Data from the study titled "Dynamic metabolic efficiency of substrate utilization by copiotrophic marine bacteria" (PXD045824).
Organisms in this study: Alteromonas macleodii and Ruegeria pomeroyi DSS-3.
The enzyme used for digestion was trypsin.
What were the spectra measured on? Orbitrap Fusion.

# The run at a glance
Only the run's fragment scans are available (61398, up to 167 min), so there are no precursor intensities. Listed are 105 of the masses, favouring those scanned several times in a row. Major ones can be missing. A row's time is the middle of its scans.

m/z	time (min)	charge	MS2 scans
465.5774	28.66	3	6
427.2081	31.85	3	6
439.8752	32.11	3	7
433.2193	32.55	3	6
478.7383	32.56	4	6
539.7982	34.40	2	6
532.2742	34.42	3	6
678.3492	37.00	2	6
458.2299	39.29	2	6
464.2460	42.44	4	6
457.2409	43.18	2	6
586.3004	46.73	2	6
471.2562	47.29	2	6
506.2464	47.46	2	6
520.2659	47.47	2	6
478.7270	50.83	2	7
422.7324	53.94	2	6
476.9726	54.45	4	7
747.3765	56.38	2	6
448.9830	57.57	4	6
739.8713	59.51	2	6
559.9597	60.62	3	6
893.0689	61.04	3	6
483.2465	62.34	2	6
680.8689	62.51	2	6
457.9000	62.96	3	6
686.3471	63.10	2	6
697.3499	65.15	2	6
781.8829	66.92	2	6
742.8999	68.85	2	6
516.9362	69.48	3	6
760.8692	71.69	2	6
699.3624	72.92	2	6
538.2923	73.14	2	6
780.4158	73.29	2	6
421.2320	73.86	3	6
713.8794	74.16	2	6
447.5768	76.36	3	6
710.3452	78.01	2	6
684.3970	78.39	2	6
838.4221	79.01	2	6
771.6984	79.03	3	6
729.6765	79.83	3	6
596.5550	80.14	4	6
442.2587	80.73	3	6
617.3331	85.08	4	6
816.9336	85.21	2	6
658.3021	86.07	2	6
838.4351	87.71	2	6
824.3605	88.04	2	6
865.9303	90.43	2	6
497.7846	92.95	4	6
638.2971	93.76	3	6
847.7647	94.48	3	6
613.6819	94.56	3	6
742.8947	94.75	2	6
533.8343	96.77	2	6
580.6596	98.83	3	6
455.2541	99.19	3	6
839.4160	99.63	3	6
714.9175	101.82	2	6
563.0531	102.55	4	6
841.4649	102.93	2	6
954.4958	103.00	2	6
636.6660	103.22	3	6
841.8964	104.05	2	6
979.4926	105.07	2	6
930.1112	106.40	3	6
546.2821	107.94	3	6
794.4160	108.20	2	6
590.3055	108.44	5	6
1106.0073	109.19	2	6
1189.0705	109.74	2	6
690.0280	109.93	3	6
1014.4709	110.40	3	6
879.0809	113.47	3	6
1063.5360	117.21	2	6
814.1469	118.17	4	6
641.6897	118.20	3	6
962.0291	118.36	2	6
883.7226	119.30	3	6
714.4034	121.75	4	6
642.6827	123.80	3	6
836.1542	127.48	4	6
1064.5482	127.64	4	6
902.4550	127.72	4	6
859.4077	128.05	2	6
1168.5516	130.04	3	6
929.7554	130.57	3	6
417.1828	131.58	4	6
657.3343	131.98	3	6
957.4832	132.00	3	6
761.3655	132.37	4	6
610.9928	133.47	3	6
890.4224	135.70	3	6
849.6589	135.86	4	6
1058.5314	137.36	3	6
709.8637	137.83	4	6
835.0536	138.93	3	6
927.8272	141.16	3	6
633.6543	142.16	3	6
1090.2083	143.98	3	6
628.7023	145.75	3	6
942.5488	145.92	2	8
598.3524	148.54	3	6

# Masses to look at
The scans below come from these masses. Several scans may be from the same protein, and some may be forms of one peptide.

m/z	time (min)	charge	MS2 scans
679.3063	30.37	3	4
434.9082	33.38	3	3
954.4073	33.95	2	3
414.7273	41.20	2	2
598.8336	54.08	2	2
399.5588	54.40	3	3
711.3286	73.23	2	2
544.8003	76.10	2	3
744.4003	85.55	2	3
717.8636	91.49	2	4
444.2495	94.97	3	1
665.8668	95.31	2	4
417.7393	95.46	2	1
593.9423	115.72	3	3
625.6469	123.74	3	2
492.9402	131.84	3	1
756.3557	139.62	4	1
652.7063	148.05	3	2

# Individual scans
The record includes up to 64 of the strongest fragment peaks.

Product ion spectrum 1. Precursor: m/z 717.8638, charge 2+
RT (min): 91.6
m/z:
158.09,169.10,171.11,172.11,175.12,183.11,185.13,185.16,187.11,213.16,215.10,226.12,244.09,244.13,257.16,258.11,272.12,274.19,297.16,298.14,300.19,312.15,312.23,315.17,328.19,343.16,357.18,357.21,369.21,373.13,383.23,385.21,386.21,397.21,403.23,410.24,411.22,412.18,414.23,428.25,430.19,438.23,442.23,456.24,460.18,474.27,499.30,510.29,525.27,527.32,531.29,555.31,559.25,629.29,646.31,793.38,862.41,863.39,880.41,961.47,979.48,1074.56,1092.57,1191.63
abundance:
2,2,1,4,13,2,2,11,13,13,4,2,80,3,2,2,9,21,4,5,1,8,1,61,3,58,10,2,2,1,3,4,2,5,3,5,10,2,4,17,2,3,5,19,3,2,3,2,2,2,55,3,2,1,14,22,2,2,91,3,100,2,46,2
Peptide: AGDVIVSFDGAEVR 99%
Explained peaks:
979.48: y(9)
880.41: y(8)
244.09: b(3)
315.17: a(4)
343.16: b(4)
531.29: y(5)
1092.57: y(10)
793.38: y(7)
274.19: y(2)
456.24: b(5)
428.25: a(5)
646.31: y(6)
187.11: VS internal
175.12: y(1)
213.16: VI internal
185.16: VI-CO internal
357.18: GAEV internal
272.12: GDV internal
385.21: GDVI internal
215.10: DV internal
438.23: b(5)-H2O
403.23: y(3)
555.31: b(6)
328.19: DVI internal
527.32: a(6)
257.16: y(2)-NH3
863.39: y(8)-NH3
862.41: y(8)-H2O
474.27: y(4)
1191.63: y(11)
158.09: y(1)-NH3
169.10: VS-H2O internal
258.11: GAE internal
1074.56: y(10)-H2O
386.21: y(3)-NH3
300.19: IVS internal
373.13: DGAE internal
629.29: y(6)-NH3
312.23: VIV internal

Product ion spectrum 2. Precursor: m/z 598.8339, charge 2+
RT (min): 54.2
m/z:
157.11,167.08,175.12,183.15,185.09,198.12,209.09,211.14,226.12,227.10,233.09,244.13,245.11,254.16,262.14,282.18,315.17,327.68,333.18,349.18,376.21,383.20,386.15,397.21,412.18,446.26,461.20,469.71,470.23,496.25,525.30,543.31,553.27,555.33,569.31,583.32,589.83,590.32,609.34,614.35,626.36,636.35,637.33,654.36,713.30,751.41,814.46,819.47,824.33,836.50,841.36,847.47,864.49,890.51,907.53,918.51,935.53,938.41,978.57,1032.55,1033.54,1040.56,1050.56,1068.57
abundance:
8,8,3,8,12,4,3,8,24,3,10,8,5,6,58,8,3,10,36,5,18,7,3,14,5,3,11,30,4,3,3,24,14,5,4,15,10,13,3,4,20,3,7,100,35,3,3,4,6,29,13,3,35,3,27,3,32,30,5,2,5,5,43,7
Peptide: RPESLAPLADK 99%
Explained peaks:
654.36: b(6)
262.14: y(2)
1050.56: b(10)
333.18: y(3)
864.49: b(8)
935.53: b(9)
836.50: a(8)
907.53: a(9)
543.31: y(5)
626.36: a(6)
376.21: b(7)++
583.32: b(5)
397.21: PLAD internal
590.32: parent-NH3++
589.83: parent-H2O++
327.68: b(6)++
183.15: PL-CO internal
211.14: PL internal
244.13: y(2)-H2O
282.18: LAP internal
637.33: b(6)-NH3
383.20: b(3)
254.16: b(2)
245.11: y(2)-NH3
555.33: a(5)
1033.54: b(10)-NH3
1040.56: y(10)
470.23: b(4)
614.35: y(6)
446.26: y(4)
814.46: y(8)
209.09: PE-H2O internal
525.30: y(5)-H2O
315.17: y(3)-H2O
918.51: b(9)-NH3
751.41: b(7)
227.10: PE internal
636.35: b(6)-H2O
847.47: b(8)-NH3
1032.55: b(10)-H2O

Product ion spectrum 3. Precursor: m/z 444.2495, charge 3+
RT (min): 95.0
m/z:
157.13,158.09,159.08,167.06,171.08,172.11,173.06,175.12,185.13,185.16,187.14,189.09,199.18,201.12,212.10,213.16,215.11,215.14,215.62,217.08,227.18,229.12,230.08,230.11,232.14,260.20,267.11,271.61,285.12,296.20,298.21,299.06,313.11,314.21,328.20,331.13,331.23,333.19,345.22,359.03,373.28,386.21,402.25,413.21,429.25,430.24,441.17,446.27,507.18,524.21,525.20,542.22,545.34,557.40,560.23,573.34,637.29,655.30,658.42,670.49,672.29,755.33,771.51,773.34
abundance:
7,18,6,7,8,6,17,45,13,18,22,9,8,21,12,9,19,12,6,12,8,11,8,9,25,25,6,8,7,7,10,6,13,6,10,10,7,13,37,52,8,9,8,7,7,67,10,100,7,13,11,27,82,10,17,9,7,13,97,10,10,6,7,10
Peptide: DGGTQTILVTLGR 99%
Explained peaks:
446.27: y(4)
658.42: y(6)
545.34: y(5)
175.12: y(1)
345.22: y(3)
542.22: b(6)-H2O
232.14: y(2)
187.14: TI-CO internal
201.12: VT internal
215.11: y(2)-NH3
185.16: LV-CO internal
158.09: y(1)-NH3
173.06: b(2)
560.23: b(6)
655.30: b(7)-H2O
313.11: b(4)-H2O
212.10: TQ-H2O internal
215.14: TI internal
331.13: b(4)
441.17: b(5)-H2O
328.20: y(3)-NH3
230.11: TQ internal
213.16: LV internal
227.18: IL internal
230.08: b(3)
199.18: IL-CO internal
296.20: LVT-H2O internal
771.51: y(7)
429.25: y(4)-NH3
314.21: LVT internal
159.08: GT internal

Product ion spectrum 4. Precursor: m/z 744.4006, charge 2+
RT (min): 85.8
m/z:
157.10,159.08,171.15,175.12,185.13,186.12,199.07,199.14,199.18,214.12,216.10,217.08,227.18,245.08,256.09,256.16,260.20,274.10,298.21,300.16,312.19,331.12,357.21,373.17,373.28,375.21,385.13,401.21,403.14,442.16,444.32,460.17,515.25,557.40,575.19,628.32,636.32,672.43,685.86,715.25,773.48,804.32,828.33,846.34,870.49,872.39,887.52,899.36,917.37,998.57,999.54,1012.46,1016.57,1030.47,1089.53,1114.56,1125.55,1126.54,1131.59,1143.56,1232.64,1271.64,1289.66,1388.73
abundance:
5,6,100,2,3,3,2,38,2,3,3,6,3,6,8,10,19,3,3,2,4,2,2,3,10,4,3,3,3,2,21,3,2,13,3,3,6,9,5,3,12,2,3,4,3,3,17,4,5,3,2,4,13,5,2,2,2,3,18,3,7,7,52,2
Peptide: VVGTDENTDIALLK 99%
Explained peaks:
171.15: a(2)
1289.66: y(12)
199.14: b(2)
444.32: y(4)
260.20: y(2)
1131.59: y(10)
887.52: y(8)
557.40: y(5)
1016.57: y(9)
773.48: y(7)
373.28: y(3)
256.16: b(3)
672.43: y(6)
256.09: GTD-H2O internal
1232.64: y(11)
1271.64: y(12)-H2O
636.32: y(12)-H2O++
245.08: DE internal
159.08: GT internal
217.08: TD internal
685.86: y(13)-H2O++
157.10: VG internal
274.10: GTD internal
373.17: VGTD internal
185.13: IA internal
298.21: IAL internal
403.14: GTDE internal
460.17: TDEN internal
870.49: y(8)-NH3
227.18: LL internal
216.10: NT internal
1388.73: y(13)
357.21: b(4)
199.07: TD-H2O internal
331.12: NTD internal
199.18: LL-CO internal
999.54: y(9)-NH3
300.16: DIA internal
1114.56: y(10)-NH3

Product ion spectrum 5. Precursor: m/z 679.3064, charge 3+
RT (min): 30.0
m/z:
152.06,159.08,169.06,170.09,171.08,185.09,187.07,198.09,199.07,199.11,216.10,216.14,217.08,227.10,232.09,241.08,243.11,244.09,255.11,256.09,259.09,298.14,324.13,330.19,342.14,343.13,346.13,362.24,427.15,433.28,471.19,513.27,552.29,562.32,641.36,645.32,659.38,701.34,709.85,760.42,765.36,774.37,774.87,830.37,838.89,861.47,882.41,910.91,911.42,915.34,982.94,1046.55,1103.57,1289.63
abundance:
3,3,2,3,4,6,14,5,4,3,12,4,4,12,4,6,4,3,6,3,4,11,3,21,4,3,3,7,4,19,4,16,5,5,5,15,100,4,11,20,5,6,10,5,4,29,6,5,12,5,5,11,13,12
Peptide: AGSGSEEEGEGGQTTPEASKK 99%
Explained peaks:
659.38: y(6)
861.47: y(8)
330.19: y(6)++
760.42: y(7)
433.28: y(4)
513.27: PEASK internal
645.32: y(13)++
187.07: EG internal
1103.57: y(11)
1289.63: y(13)
216.10: b(3)
227.10: PE internal
1046.55: y(10)
298.14: PEA internal
709.85: y(14)++
774.87: y(15)++ 13C
362.24: y(3)
241.08: EE-H2O internal
774.37: y(15)++
255.11: b(4)-H2O
882.41: y(17)++
765.36: y(15)-H2O++
982.94: y(20)++
641.36: y(6)-H2O
910.91: y(18)++
198.09: b(3)-H2O
830.37: y(16)-NH3++
562.32: y(5)
552.29: y(11)++
915.34: b(10)-H2O
471.19: b(6)-H2O
216.14: SK internal
259.09: EE internal
217.08: SE internal
838.89: y(16)++
243.11: GGQ internal
701.34: y(14)-NH3++
342.14: b(5)-H2O
199.07: SE-H2O internal
232.09: SGS internal
346.13: SEE internal
199.11: TP internal
244.09: GEG internal
159.08: AS internal
169.06: EG-H2O internal

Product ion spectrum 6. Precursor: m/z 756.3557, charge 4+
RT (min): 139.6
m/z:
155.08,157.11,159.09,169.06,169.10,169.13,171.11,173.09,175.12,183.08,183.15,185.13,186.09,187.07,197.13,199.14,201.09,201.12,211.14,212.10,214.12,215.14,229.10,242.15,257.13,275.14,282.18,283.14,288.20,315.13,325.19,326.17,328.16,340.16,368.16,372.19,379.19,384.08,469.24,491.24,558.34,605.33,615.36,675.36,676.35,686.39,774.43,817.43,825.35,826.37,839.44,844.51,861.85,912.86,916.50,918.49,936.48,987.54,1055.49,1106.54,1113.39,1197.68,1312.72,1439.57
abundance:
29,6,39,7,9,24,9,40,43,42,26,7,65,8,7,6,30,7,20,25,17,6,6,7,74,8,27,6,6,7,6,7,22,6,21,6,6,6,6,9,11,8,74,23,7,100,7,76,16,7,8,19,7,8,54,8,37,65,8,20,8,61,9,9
Peptide: unknown

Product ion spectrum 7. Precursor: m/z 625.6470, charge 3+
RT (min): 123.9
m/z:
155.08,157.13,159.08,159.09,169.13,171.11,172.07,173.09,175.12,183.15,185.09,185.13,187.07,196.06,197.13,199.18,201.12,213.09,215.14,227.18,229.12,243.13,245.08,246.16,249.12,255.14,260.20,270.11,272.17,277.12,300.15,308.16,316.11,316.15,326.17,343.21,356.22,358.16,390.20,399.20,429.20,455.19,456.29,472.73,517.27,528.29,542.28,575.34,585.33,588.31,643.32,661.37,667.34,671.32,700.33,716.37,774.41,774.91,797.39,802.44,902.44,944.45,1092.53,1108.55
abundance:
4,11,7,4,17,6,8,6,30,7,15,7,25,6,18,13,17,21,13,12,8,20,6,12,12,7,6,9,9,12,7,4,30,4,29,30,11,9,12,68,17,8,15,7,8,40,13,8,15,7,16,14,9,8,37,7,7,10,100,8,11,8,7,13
Peptide: ADEILIEFFPGDGQPAR 99%
Explained peaks:
797.39: y(8)
399.20: y(8)++
528.29: y(5)
700.33: y(7)
343.21: y(3)
175.12: y(1)
316.11: b(3)
187.07: b(2)
243.13: EI internal
429.20: b(4)
643.32: y(6)
542.28: b(5)
199.18: IL-CO internal
215.14: EI-CO internal
227.18: IL internal
249.12: EF-CO internal
277.12: EF internal
390.20: y(8)-H2O++
246.16: y(2)
902.44: y(16)++
356.22: EIL internal
270.11: PGD internal
358.16: DEI internal
944.45: y(9)
455.19: PGDGQ internal
159.08: a(2)
472.73: y(9)++
245.08: DE internal
155.08: PG internal

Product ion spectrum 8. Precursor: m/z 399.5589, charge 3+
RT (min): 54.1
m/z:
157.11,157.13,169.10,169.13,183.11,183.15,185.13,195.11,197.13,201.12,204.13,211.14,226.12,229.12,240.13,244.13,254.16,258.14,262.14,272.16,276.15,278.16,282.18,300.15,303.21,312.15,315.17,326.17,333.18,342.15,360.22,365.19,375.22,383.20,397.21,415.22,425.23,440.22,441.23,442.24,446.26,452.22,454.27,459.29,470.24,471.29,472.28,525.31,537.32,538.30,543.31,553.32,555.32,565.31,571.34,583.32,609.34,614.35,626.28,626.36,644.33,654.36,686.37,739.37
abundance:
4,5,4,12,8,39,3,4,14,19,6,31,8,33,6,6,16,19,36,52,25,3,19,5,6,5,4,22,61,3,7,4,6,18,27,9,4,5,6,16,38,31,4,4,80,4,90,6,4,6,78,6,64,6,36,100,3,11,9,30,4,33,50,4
Same neutral mass as scan 2, at another charge and at about the same time. Shared peaks include that scan's b(4), b(5), b(6), y(2), y(3), y(4), y(5) and y(6).
Peptide: RPESLAPLADK 99%
Explained peaks:
583.32: b(5)
470.24: b(4)
543.31: y(5)
555.32: a(5)
333.18: y(3)
272.16: y(5)++
183.15: PL-CO internal
446.26: y(4)
262.14: y(2)
654.36: b(6)
211.14: PL internal
452.22: b(4)-H2O
626.36: a(6)
397.21: PLAD internal
282.18: LAP internal
201.12: SL internal
383.20: b(3)
442.24: a(4)
254.16: b(2)
614.35: y(6)
183.11: SL-H2O internal
525.31: y(5)-H2O
565.31: b(5)-H2O
244.13: y(2)-H2O
300.15: LAD internal
157.13: LA-CO internal
169.10: AP internal
315.17: y(3)-H2O
365.19: b(3)-H2O
185.13: LA internal

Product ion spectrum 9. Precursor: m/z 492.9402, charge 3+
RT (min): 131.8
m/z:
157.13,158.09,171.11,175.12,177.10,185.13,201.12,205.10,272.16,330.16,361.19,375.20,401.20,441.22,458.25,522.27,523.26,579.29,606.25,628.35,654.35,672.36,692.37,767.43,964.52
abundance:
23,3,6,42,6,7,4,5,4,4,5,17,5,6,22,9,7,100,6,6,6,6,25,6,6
Peptide: ALTDLTGLLGFAER 99%
Explained peaks:
579.29: y(5)
175.12: y(1)
692.37: y(6)
157.13: a(2)
375.20: y(3)
522.27: y(4)
185.13: b(2)
654.35: b(7)-H2O
672.36: b(7)
171.11: GL internal
177.10: GF-CO internal
767.43: b(8)-H2O
401.20: b(4)
205.10: GF internal
330.16: LTD internal
272.16: LTG internal
158.09: y(1)-NH3

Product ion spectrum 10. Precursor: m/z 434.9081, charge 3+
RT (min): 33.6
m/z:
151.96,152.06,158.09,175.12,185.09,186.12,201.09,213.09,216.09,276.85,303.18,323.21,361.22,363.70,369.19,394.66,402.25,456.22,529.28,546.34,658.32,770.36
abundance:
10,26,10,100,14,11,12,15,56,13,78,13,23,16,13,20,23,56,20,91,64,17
Peptide: RVGESEVGKSVR 90%
Explained peaks:
175.12: y(1)
546.34: y(5)
658.32: b(6)
361.22: y(3)
529.28: b(5)
323.21: y(6)++
186.12: GK internal
158.09: y(1)-NH3

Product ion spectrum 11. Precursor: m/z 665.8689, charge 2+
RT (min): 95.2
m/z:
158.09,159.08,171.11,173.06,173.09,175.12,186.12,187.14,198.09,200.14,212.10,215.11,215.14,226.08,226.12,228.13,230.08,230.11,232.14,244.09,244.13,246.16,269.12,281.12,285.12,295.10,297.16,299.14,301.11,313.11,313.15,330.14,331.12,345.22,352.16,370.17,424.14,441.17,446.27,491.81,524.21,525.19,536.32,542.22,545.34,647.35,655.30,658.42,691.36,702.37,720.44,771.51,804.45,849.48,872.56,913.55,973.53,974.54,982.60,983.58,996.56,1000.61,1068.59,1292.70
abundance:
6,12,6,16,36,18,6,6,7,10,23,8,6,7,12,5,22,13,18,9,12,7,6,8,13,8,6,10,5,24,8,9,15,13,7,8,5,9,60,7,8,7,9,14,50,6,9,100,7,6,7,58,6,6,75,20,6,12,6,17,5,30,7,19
Same neutral mass as scan 3, in a different charge state and at about the same time. Shared peaks include scan 3's b(4), y(1), y(2), y(3), y(4), y(5), y(6) and y(7).
Peptide: DGGTQTILVTLGR 99%
Explained peaks:
658.42: y(6)
872.56: y(8)
446.27: y(4)
771.51: y(7)
545.34: y(5)
1000.61: y(9)
313.11: b(4)-H2O
212.10: TQ-H2O internal
230.08: b(3)
232.14: y(2)
175.12: y(1)
173.06: b(2)
331.12: b(4)
542.22: b(6)-H2O
230.11: TQ internal
345.22: y(3)
159.08: GT internal
441.17: b(5)-H2O
655.30: b(7)-H2O
215.11: y(2)-NH3
491.81: y(9)-H2O++
158.09: y(1)-NH3
187.14: TI-CO internal
215.14: TI internal
171.11: LG internal
982.60: y(9)-H2O

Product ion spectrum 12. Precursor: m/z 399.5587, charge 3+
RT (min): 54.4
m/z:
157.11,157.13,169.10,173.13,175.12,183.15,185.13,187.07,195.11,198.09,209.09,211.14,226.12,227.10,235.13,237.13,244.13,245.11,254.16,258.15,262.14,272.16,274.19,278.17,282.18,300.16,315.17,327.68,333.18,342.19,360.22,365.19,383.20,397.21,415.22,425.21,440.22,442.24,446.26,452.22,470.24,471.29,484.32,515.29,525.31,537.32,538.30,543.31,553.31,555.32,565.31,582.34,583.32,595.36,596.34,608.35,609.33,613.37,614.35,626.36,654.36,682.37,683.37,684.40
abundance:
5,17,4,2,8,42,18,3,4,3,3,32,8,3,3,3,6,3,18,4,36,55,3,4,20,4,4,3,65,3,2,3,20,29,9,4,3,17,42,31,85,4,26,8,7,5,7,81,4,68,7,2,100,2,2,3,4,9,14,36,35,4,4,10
Same precursor as scan 8 and at about the same time. Shared peaks include that scan's b(5), b(6), y(2), y(3), y(4), y(5), y(5)++ and y(6).
Peptide: RPESLAPLADK 99%
Explained peaks:
583.32: b(5)
470.24: b(4)
543.31: y(5)
555.32: a(5)
333.18: y(3)
272.16: y(5)++
446.26: y(4)
183.15: PL-CO internal
626.36: a(6)
262.14: y(2)
654.36: b(6)
211.14: PL internal
452.22: b(4)-H2O
397.21: PLAD internal
282.18: LAP internal
383.20: b(3)
185.13: LA internal
254.16: b(2)
157.13: LA-CO internal
442.24: a(4)
614.35: y(6)
525.31: y(5)-H2O
565.31: b(5)-H2O
244.13: y(2)-H2O
300.16: LAD internal
315.17: y(3)-H2O
169.10: AP internal
245.11: y(2)-NH3
365.19: b(3)-H2O
227.10: PE internal
187.07: AD internal
237.13: b(2)-NH3
209.09: PE-H2O internal
327.68: b(6)++
596.34: y(6)-H2O

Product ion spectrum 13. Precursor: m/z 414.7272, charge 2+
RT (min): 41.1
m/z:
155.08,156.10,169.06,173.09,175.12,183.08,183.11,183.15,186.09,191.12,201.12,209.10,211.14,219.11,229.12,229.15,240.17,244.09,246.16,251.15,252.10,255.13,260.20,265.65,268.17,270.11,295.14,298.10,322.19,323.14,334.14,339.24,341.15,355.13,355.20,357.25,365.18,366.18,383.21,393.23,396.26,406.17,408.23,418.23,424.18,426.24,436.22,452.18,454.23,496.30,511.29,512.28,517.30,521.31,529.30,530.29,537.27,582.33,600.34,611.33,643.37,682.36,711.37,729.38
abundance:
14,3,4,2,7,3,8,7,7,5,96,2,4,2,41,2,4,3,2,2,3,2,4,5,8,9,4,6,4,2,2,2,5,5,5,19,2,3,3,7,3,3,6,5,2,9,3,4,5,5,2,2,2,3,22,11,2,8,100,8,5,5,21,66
Peptide: VEADGPLK 99%
Explained peaks:
600.34: y(6)
201.12: a(2)
729.38: y(7)
229.12: b(2)
529.30: y(5)
711.37: y(7)-H2O
357.25: y(3)
155.08: GP internal
270.11: DGP internal
582.33: y(6)-H2O
268.17: GPL internal
183.15: PL-CO internal
341.15: ADGP internal
260.20: y(2)
211.14: PL internal
244.09: ADG internal
396.26: y(4)-H2O
511.29: y(5)-H2O
339.24: y(3)-H2O

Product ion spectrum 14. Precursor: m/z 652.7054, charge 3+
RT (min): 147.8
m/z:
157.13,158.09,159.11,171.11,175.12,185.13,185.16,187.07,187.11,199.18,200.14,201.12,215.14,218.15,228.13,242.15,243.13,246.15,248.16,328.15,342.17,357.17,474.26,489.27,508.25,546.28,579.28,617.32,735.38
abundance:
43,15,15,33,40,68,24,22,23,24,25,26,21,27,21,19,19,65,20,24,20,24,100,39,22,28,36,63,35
Peptide: no peptide assigned

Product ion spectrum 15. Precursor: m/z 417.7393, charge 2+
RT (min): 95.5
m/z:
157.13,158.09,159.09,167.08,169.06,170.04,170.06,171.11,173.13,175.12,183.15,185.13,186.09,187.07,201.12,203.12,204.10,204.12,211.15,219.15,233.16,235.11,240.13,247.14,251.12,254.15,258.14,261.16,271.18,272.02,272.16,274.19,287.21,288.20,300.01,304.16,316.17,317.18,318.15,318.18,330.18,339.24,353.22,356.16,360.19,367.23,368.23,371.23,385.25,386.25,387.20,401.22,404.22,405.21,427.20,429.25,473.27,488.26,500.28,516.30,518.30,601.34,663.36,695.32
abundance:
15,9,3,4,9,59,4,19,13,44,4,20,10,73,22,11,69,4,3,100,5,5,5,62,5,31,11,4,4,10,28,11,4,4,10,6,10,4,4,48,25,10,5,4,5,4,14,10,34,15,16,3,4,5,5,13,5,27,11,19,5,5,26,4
Peptide: FVALSLGQ 80%; or GLFMPLR picked at isotope +1 5%; or something unlisted 15%
The fragments do not clearly separate these candidates.
Explained peaks (best match):
219.15: a(2)
187.07: y(2)-NH3
204.10: y(2)
247.14: b(2)
318.18: b(3)
254.15: ALS-H2O internal
272.16: ALS internal
258.14: SLG internal
500.28: b(5)-H2O
186.09: y(2)-H2O
518.30: b(5)
240.13: SLG-H2O internal
404.22: y(4)
317.18: y(3)

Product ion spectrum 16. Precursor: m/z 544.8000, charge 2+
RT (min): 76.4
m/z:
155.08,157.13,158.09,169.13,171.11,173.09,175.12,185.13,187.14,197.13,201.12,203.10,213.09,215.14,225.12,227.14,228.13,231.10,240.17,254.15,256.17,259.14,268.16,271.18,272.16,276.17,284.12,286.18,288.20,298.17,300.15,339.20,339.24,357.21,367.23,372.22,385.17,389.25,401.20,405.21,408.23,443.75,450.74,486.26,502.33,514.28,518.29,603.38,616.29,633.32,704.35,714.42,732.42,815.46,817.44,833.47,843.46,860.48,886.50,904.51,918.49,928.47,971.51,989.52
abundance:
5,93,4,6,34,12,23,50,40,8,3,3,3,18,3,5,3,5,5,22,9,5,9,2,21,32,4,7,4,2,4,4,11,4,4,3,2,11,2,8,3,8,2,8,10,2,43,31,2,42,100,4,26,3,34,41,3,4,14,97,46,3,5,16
Peptide: VATLADLETR 99%
Explained peaks:
704.35: y(6)
918.49: y(8)
518.29: y(4)
633.32: y(5)
187.14: TL-CO internal
171.11: b(2)
817.44: y(7)
276.17: y(2)
175.12: y(1)
254.15: b(3)-H2O
272.16: b(3)
215.14: TL internal
989.52: y(9)
173.09: AT internal
268.16: ATL-H2O internal
197.13: TL-H2O internal
405.21: y(3)
486.26: y(9)-H2O++
286.18: ATL internal
155.08: AT-H2O internal
259.14: y(2)-NH3
971.51: y(9)-H2O
231.10: ET internal
158.09: y(1)-NH3
300.15: LAD internal
367.23: b(4)-H2O
213.09: ET-H2O internal
203.10: ET-CO internal
450.74: y(8)-H2O++
616.29: y(5)-NH3
401.20: TLAD internal
Likely also present: AIATETLTLR [z=2] - b(2) 185.13, b(3) 256.17, y(2) 288.20, b(4) 357.21, y(3) 389.25, y(4) 502.33, y(5) 603.38, y(6) 732.42, y(7) 833.47, y(8) 904.51

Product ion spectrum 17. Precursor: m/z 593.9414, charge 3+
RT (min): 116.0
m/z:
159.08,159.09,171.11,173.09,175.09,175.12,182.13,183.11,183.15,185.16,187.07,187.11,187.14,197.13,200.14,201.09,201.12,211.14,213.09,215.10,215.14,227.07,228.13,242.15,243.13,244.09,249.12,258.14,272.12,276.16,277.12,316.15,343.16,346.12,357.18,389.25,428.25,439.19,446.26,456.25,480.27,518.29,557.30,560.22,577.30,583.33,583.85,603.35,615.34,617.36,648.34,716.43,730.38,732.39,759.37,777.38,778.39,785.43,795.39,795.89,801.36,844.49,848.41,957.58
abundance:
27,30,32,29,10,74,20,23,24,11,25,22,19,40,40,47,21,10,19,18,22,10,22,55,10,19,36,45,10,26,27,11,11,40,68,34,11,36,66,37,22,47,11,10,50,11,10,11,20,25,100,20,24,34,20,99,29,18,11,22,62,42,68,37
Peptide: IQDVTEDMAEAMGLEK 99%
Explained peaks:
648.34: y(6)
777.38: y(7)
848.41: y(8)
357.18: b(3)
446.26: y(4)
801.36: b(7)
242.15: b(2)
577.30: y(5)
258.14: y(2)-H2O
346.12: TED internal
456.25: b(4)
276.16: y(2)
759.37: y(7)-H2O
557.30: b(5)
343.16: QDV internal
428.25: y(4)-H2O
316.15: DVT internal
272.12: AEA internal

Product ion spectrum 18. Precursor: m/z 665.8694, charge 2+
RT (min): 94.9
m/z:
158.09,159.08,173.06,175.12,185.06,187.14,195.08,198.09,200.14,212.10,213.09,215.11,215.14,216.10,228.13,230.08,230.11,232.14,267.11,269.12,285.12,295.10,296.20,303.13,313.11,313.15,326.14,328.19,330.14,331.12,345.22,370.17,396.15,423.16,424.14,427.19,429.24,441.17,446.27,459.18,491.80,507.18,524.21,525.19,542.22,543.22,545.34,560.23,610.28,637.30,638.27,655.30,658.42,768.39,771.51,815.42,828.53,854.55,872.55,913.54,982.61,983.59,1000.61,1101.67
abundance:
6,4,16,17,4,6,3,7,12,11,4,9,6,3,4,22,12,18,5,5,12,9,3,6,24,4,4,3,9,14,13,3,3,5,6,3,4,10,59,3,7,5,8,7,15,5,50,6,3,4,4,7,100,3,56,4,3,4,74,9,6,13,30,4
The same precursor as scan 11 and at about the same time. Recurring here: that scan's y(2), y(3), y(4), y(5), y(6), y(7), y(8) and y(9).
Peptide: DGGTQTILVTLGR 99%
Explained peaks:
658.42: y(6)
872.55: y(8)
446.27: y(4)
771.51: y(7)
545.34: y(5)
1000.61: y(9)
313.11: b(4)-H2O
230.08: b(3)
232.14: y(2)
175.12: y(1)
173.06: b(2)
542.22: b(6)-H2O
331.12: b(4)
345.22: y(3)
983.59: y(9)-NH3
230.11: TQ internal
212.10: TQ-H2O internal
441.17: b(5)-H2O
215.11: y(2)-NH3
655.30: b(7)-H2O
198.09: GGT-H2O internal
491.80: y(9)-H2O++
158.09: y(1)-NH3
215.14: TI internal
982.61: y(9)-H2O
303.13: a(4)
187.14: TI-CO internal
560.23: b(6)
429.24: y(4)-NH3
159.08: GT internal
854.55: y(8)-H2O
1101.67: y(10)
459.18: b(5)
768.39: b(8)-H2O
216.10: GGT internal

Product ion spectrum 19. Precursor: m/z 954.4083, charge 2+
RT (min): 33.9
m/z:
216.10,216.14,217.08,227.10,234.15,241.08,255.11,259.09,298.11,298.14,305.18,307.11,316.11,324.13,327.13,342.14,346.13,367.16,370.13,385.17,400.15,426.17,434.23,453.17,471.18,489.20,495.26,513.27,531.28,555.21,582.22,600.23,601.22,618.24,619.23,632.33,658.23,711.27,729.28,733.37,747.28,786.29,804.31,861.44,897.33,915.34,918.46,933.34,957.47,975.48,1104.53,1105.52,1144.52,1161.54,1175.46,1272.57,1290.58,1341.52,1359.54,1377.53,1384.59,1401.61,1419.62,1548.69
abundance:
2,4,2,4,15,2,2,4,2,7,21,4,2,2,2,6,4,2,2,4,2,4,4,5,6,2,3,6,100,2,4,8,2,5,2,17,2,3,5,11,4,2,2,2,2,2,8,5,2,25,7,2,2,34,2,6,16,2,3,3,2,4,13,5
Relative to scan 5, this peptide measures about 128.10 Da lighter. The peaks in common include scan 5's b(3). Moved by the same mass: scan 5's y(3) to 234.15 (y(2) here), y(4) to 305.18 (y(3) here), y(5) to 434.23 (y(4) here), y(6) to 531.28 (y(5) here), y(7) to 632.33 (y(6) here).
Peptide: AGSGSEEEGEGGQTTPEASK 99%
Explained peaks:
531.28: y(5)
1161.54: y(12)
975.48: y(10)
305.18: y(3)
632.33: y(6)
1290.58: y(13)
234.15: y(2)
1419.62: y(14)
733.37: y(7)
600.23: b(7)-H2O
918.46: y(9)
298.14: PEA internal
1104.53: y(11)
471.18: b(6)-H2O
513.27: y(5)-H2O
1272.57: y(13)-H2O
342.14: b(5)-H2O
618.24: b(7)
729.28: b(8)-H2O
1548.69: y(15)
933.34: b(10)
385.17: PEAS internal
1401.61: y(14)-H2O
227.10: PE internal
259.09: EE internal
434.23: y(4)
747.28: b(8)
216.14: y(2)-H2O
346.13: SEE internal
1359.54: b(15)-H2O
1377.53: b(15)
786.29: b(9)-H2O
1144.52: y(12)-NH3
861.44: y(8)
255.11: b(4)-H2O
804.31: b(9)
1175.46: b(13)
241.08: EE-H2O internal
915.34: b(10)-H2O
216.10: b(3)
489.20: b(6)
957.47: y(10)-H2O
316.11: EEG internal
217.08: SE internal

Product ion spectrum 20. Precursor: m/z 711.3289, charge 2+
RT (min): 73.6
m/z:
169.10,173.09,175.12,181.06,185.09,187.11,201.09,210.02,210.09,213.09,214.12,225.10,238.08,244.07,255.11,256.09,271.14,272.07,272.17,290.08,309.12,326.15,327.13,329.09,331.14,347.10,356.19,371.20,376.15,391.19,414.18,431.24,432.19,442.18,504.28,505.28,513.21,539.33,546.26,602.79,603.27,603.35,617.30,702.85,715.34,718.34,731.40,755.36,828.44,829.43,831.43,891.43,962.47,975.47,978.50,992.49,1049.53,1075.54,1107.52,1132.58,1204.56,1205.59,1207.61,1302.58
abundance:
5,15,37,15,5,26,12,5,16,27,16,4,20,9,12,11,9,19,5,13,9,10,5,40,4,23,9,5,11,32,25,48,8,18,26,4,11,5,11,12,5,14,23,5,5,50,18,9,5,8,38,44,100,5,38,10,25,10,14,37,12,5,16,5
Peptide: EC[+57.0215]GIAC[+57.0215]QVISER 99%
Explained peaks:
962.47: y(8)
891.43: y(7)
329.09: b(3)-H2O
1132.58: y(10)
175.12: y(1)
391.19: y(3)
504.28: y(4)
347.10: b(3)
272.07: b(2)-H2O
731.40: y(6)
442.18: b(4)-H2O
603.35: y(5)
290.08: b(2)
513.21: b(5)-H2O
1075.54: y(9)
331.14: C[+57.0215]GI internal

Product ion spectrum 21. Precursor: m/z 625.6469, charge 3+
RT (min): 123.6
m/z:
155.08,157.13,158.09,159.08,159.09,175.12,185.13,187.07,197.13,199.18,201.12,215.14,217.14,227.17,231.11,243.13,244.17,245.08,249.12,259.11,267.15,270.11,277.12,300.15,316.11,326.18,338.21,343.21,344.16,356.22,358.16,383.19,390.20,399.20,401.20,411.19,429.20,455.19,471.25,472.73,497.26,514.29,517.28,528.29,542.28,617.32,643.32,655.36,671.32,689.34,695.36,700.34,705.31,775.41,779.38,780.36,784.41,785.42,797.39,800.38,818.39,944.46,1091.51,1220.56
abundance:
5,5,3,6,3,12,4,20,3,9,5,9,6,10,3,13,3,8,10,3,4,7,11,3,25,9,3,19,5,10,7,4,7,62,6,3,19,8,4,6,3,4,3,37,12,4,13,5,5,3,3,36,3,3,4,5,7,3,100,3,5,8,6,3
The same precursor as scan 7 and at about the same time. Recurring here: scan 7's y(3), y(5), y(6), y(7), y(8), y(8)++, y(9) and y(9)++.
Peptide: ADEILIEFFPGDGQPAR 99%
Explained peaks:
797.39: y(8)
399.20: y(8)++
528.29: y(5)
700.34: y(7)
316.11: b(3)
187.07: b(2)
429.20: b(4)
343.21: y(3)
643.32: y(6)
243.13: EI internal
175.12: y(1)
542.28: b(5)
277.12: EF internal
356.22: EIL internal
227.17: IL internal
249.12: EF-CO internal
199.18: IL-CO internal
215.14: EI-CO internal
326.18: y(3)-NH3
245.08: DE internal
455.19: PGDGQ internal
944.46: y(9)
390.20: IEF internal
270.11: PGD internal
784.41: b(7)
358.16: DEI internal
472.73: y(9)++
401.20: a(4)
159.08: a(2)
780.36: y(8)-NH3
655.36: b(6)
155.08: PG internal
514.29: a(5)
779.38: y(8)-H2O
259.11: EF-H2O internal
1220.56: y(11)
411.19: b(4)-H2O
338.21: EIL-H2O internal
158.09: y(1)-NH3

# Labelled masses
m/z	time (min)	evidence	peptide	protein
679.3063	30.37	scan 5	AGSGSEEEGEGGQTTPEASKK	Probable periplasmic serine endoprotease DegP-like (Q5LTS9)
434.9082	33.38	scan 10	RVGESEVGKSVR	Probable periplasmic serine endoprotease DegP-like (Q5LTS9)
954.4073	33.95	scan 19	AGSGSEEEGEGGQTTPEASK	Probable periplasmic serine endoprotease DegP-like (Q5LTS9)
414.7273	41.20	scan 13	VEADGPLK	Probable periplasmic serine endoprotease DegP-like (Q5LTS9)
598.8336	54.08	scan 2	RPESLAPLADK	Probable periplasmic serine endoprotease DegP-like (Q5LTS9)
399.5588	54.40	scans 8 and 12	RPESLAPLADK	Probable periplasmic serine endoprotease DegP-like (Q5LTS9)
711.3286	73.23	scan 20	EC[+57.0215]GIAC[+57.0215]QVISER	rsmG
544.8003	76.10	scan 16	VATLADLETR	Probable periplasmic serine endoprotease DegP-like (Q5LTS9)
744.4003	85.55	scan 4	VVGTDENTDIALLK	Probable periplasmic serine endoprotease DegP-like (Q5LTS9)
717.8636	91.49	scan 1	AGDVIVSFDGAEVR	Probable periplasmic serine endoprotease DegP-like (Q5LTS9)
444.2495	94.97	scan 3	DGGTQTILVTLGR	Probable periplasmic serine endoprotease DegP-like (Q5LTS9)
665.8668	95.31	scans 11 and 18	DGGTQTILVTLGR	Probable periplasmic serine endoprotease DegP-like (Q5LTS9)
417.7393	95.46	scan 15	FVALSLGQ (uncertain)	Probable periplasmic serine endoprotease DegP-like (Q5LTS9), if the peptide is right
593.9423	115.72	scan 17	IQDVTEDMAEAMGLEK	Probable periplasmic serine endoprotease DegP-like (Q5LTS9)
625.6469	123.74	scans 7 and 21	ADEILIEFFPGDGQPAR	Probable periplasmic serine endoprotease DegP-like (Q5LTS9)
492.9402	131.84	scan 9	ALTDLTGLLGFAER	rsmG
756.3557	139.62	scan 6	unlabelled	-
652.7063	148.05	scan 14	unlabelled	-

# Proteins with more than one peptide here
- Scans 1, 2, 3, 4, 5, 7, 8, 10, 11, 12, 13, 16, 17, 18, 19 and 21: 11 peptides of Probable periplasmic serine endoprotease DegP-like (SPO1333, Q5LTS9). These scans cover residues 28-38, 113-129, 135-156, 275-290, 311-324, 332-343, 349-361, 368-388 and 445-454 of its 485 residues. Scan 15 may belong here too.
- Scans 9 and 20: 2 peptides of Ribosomal RNA small subunit methyltransferase G (rsmG, Q5LWF2). These scans cover residues 111-122 and 138-151 of its 204 residues.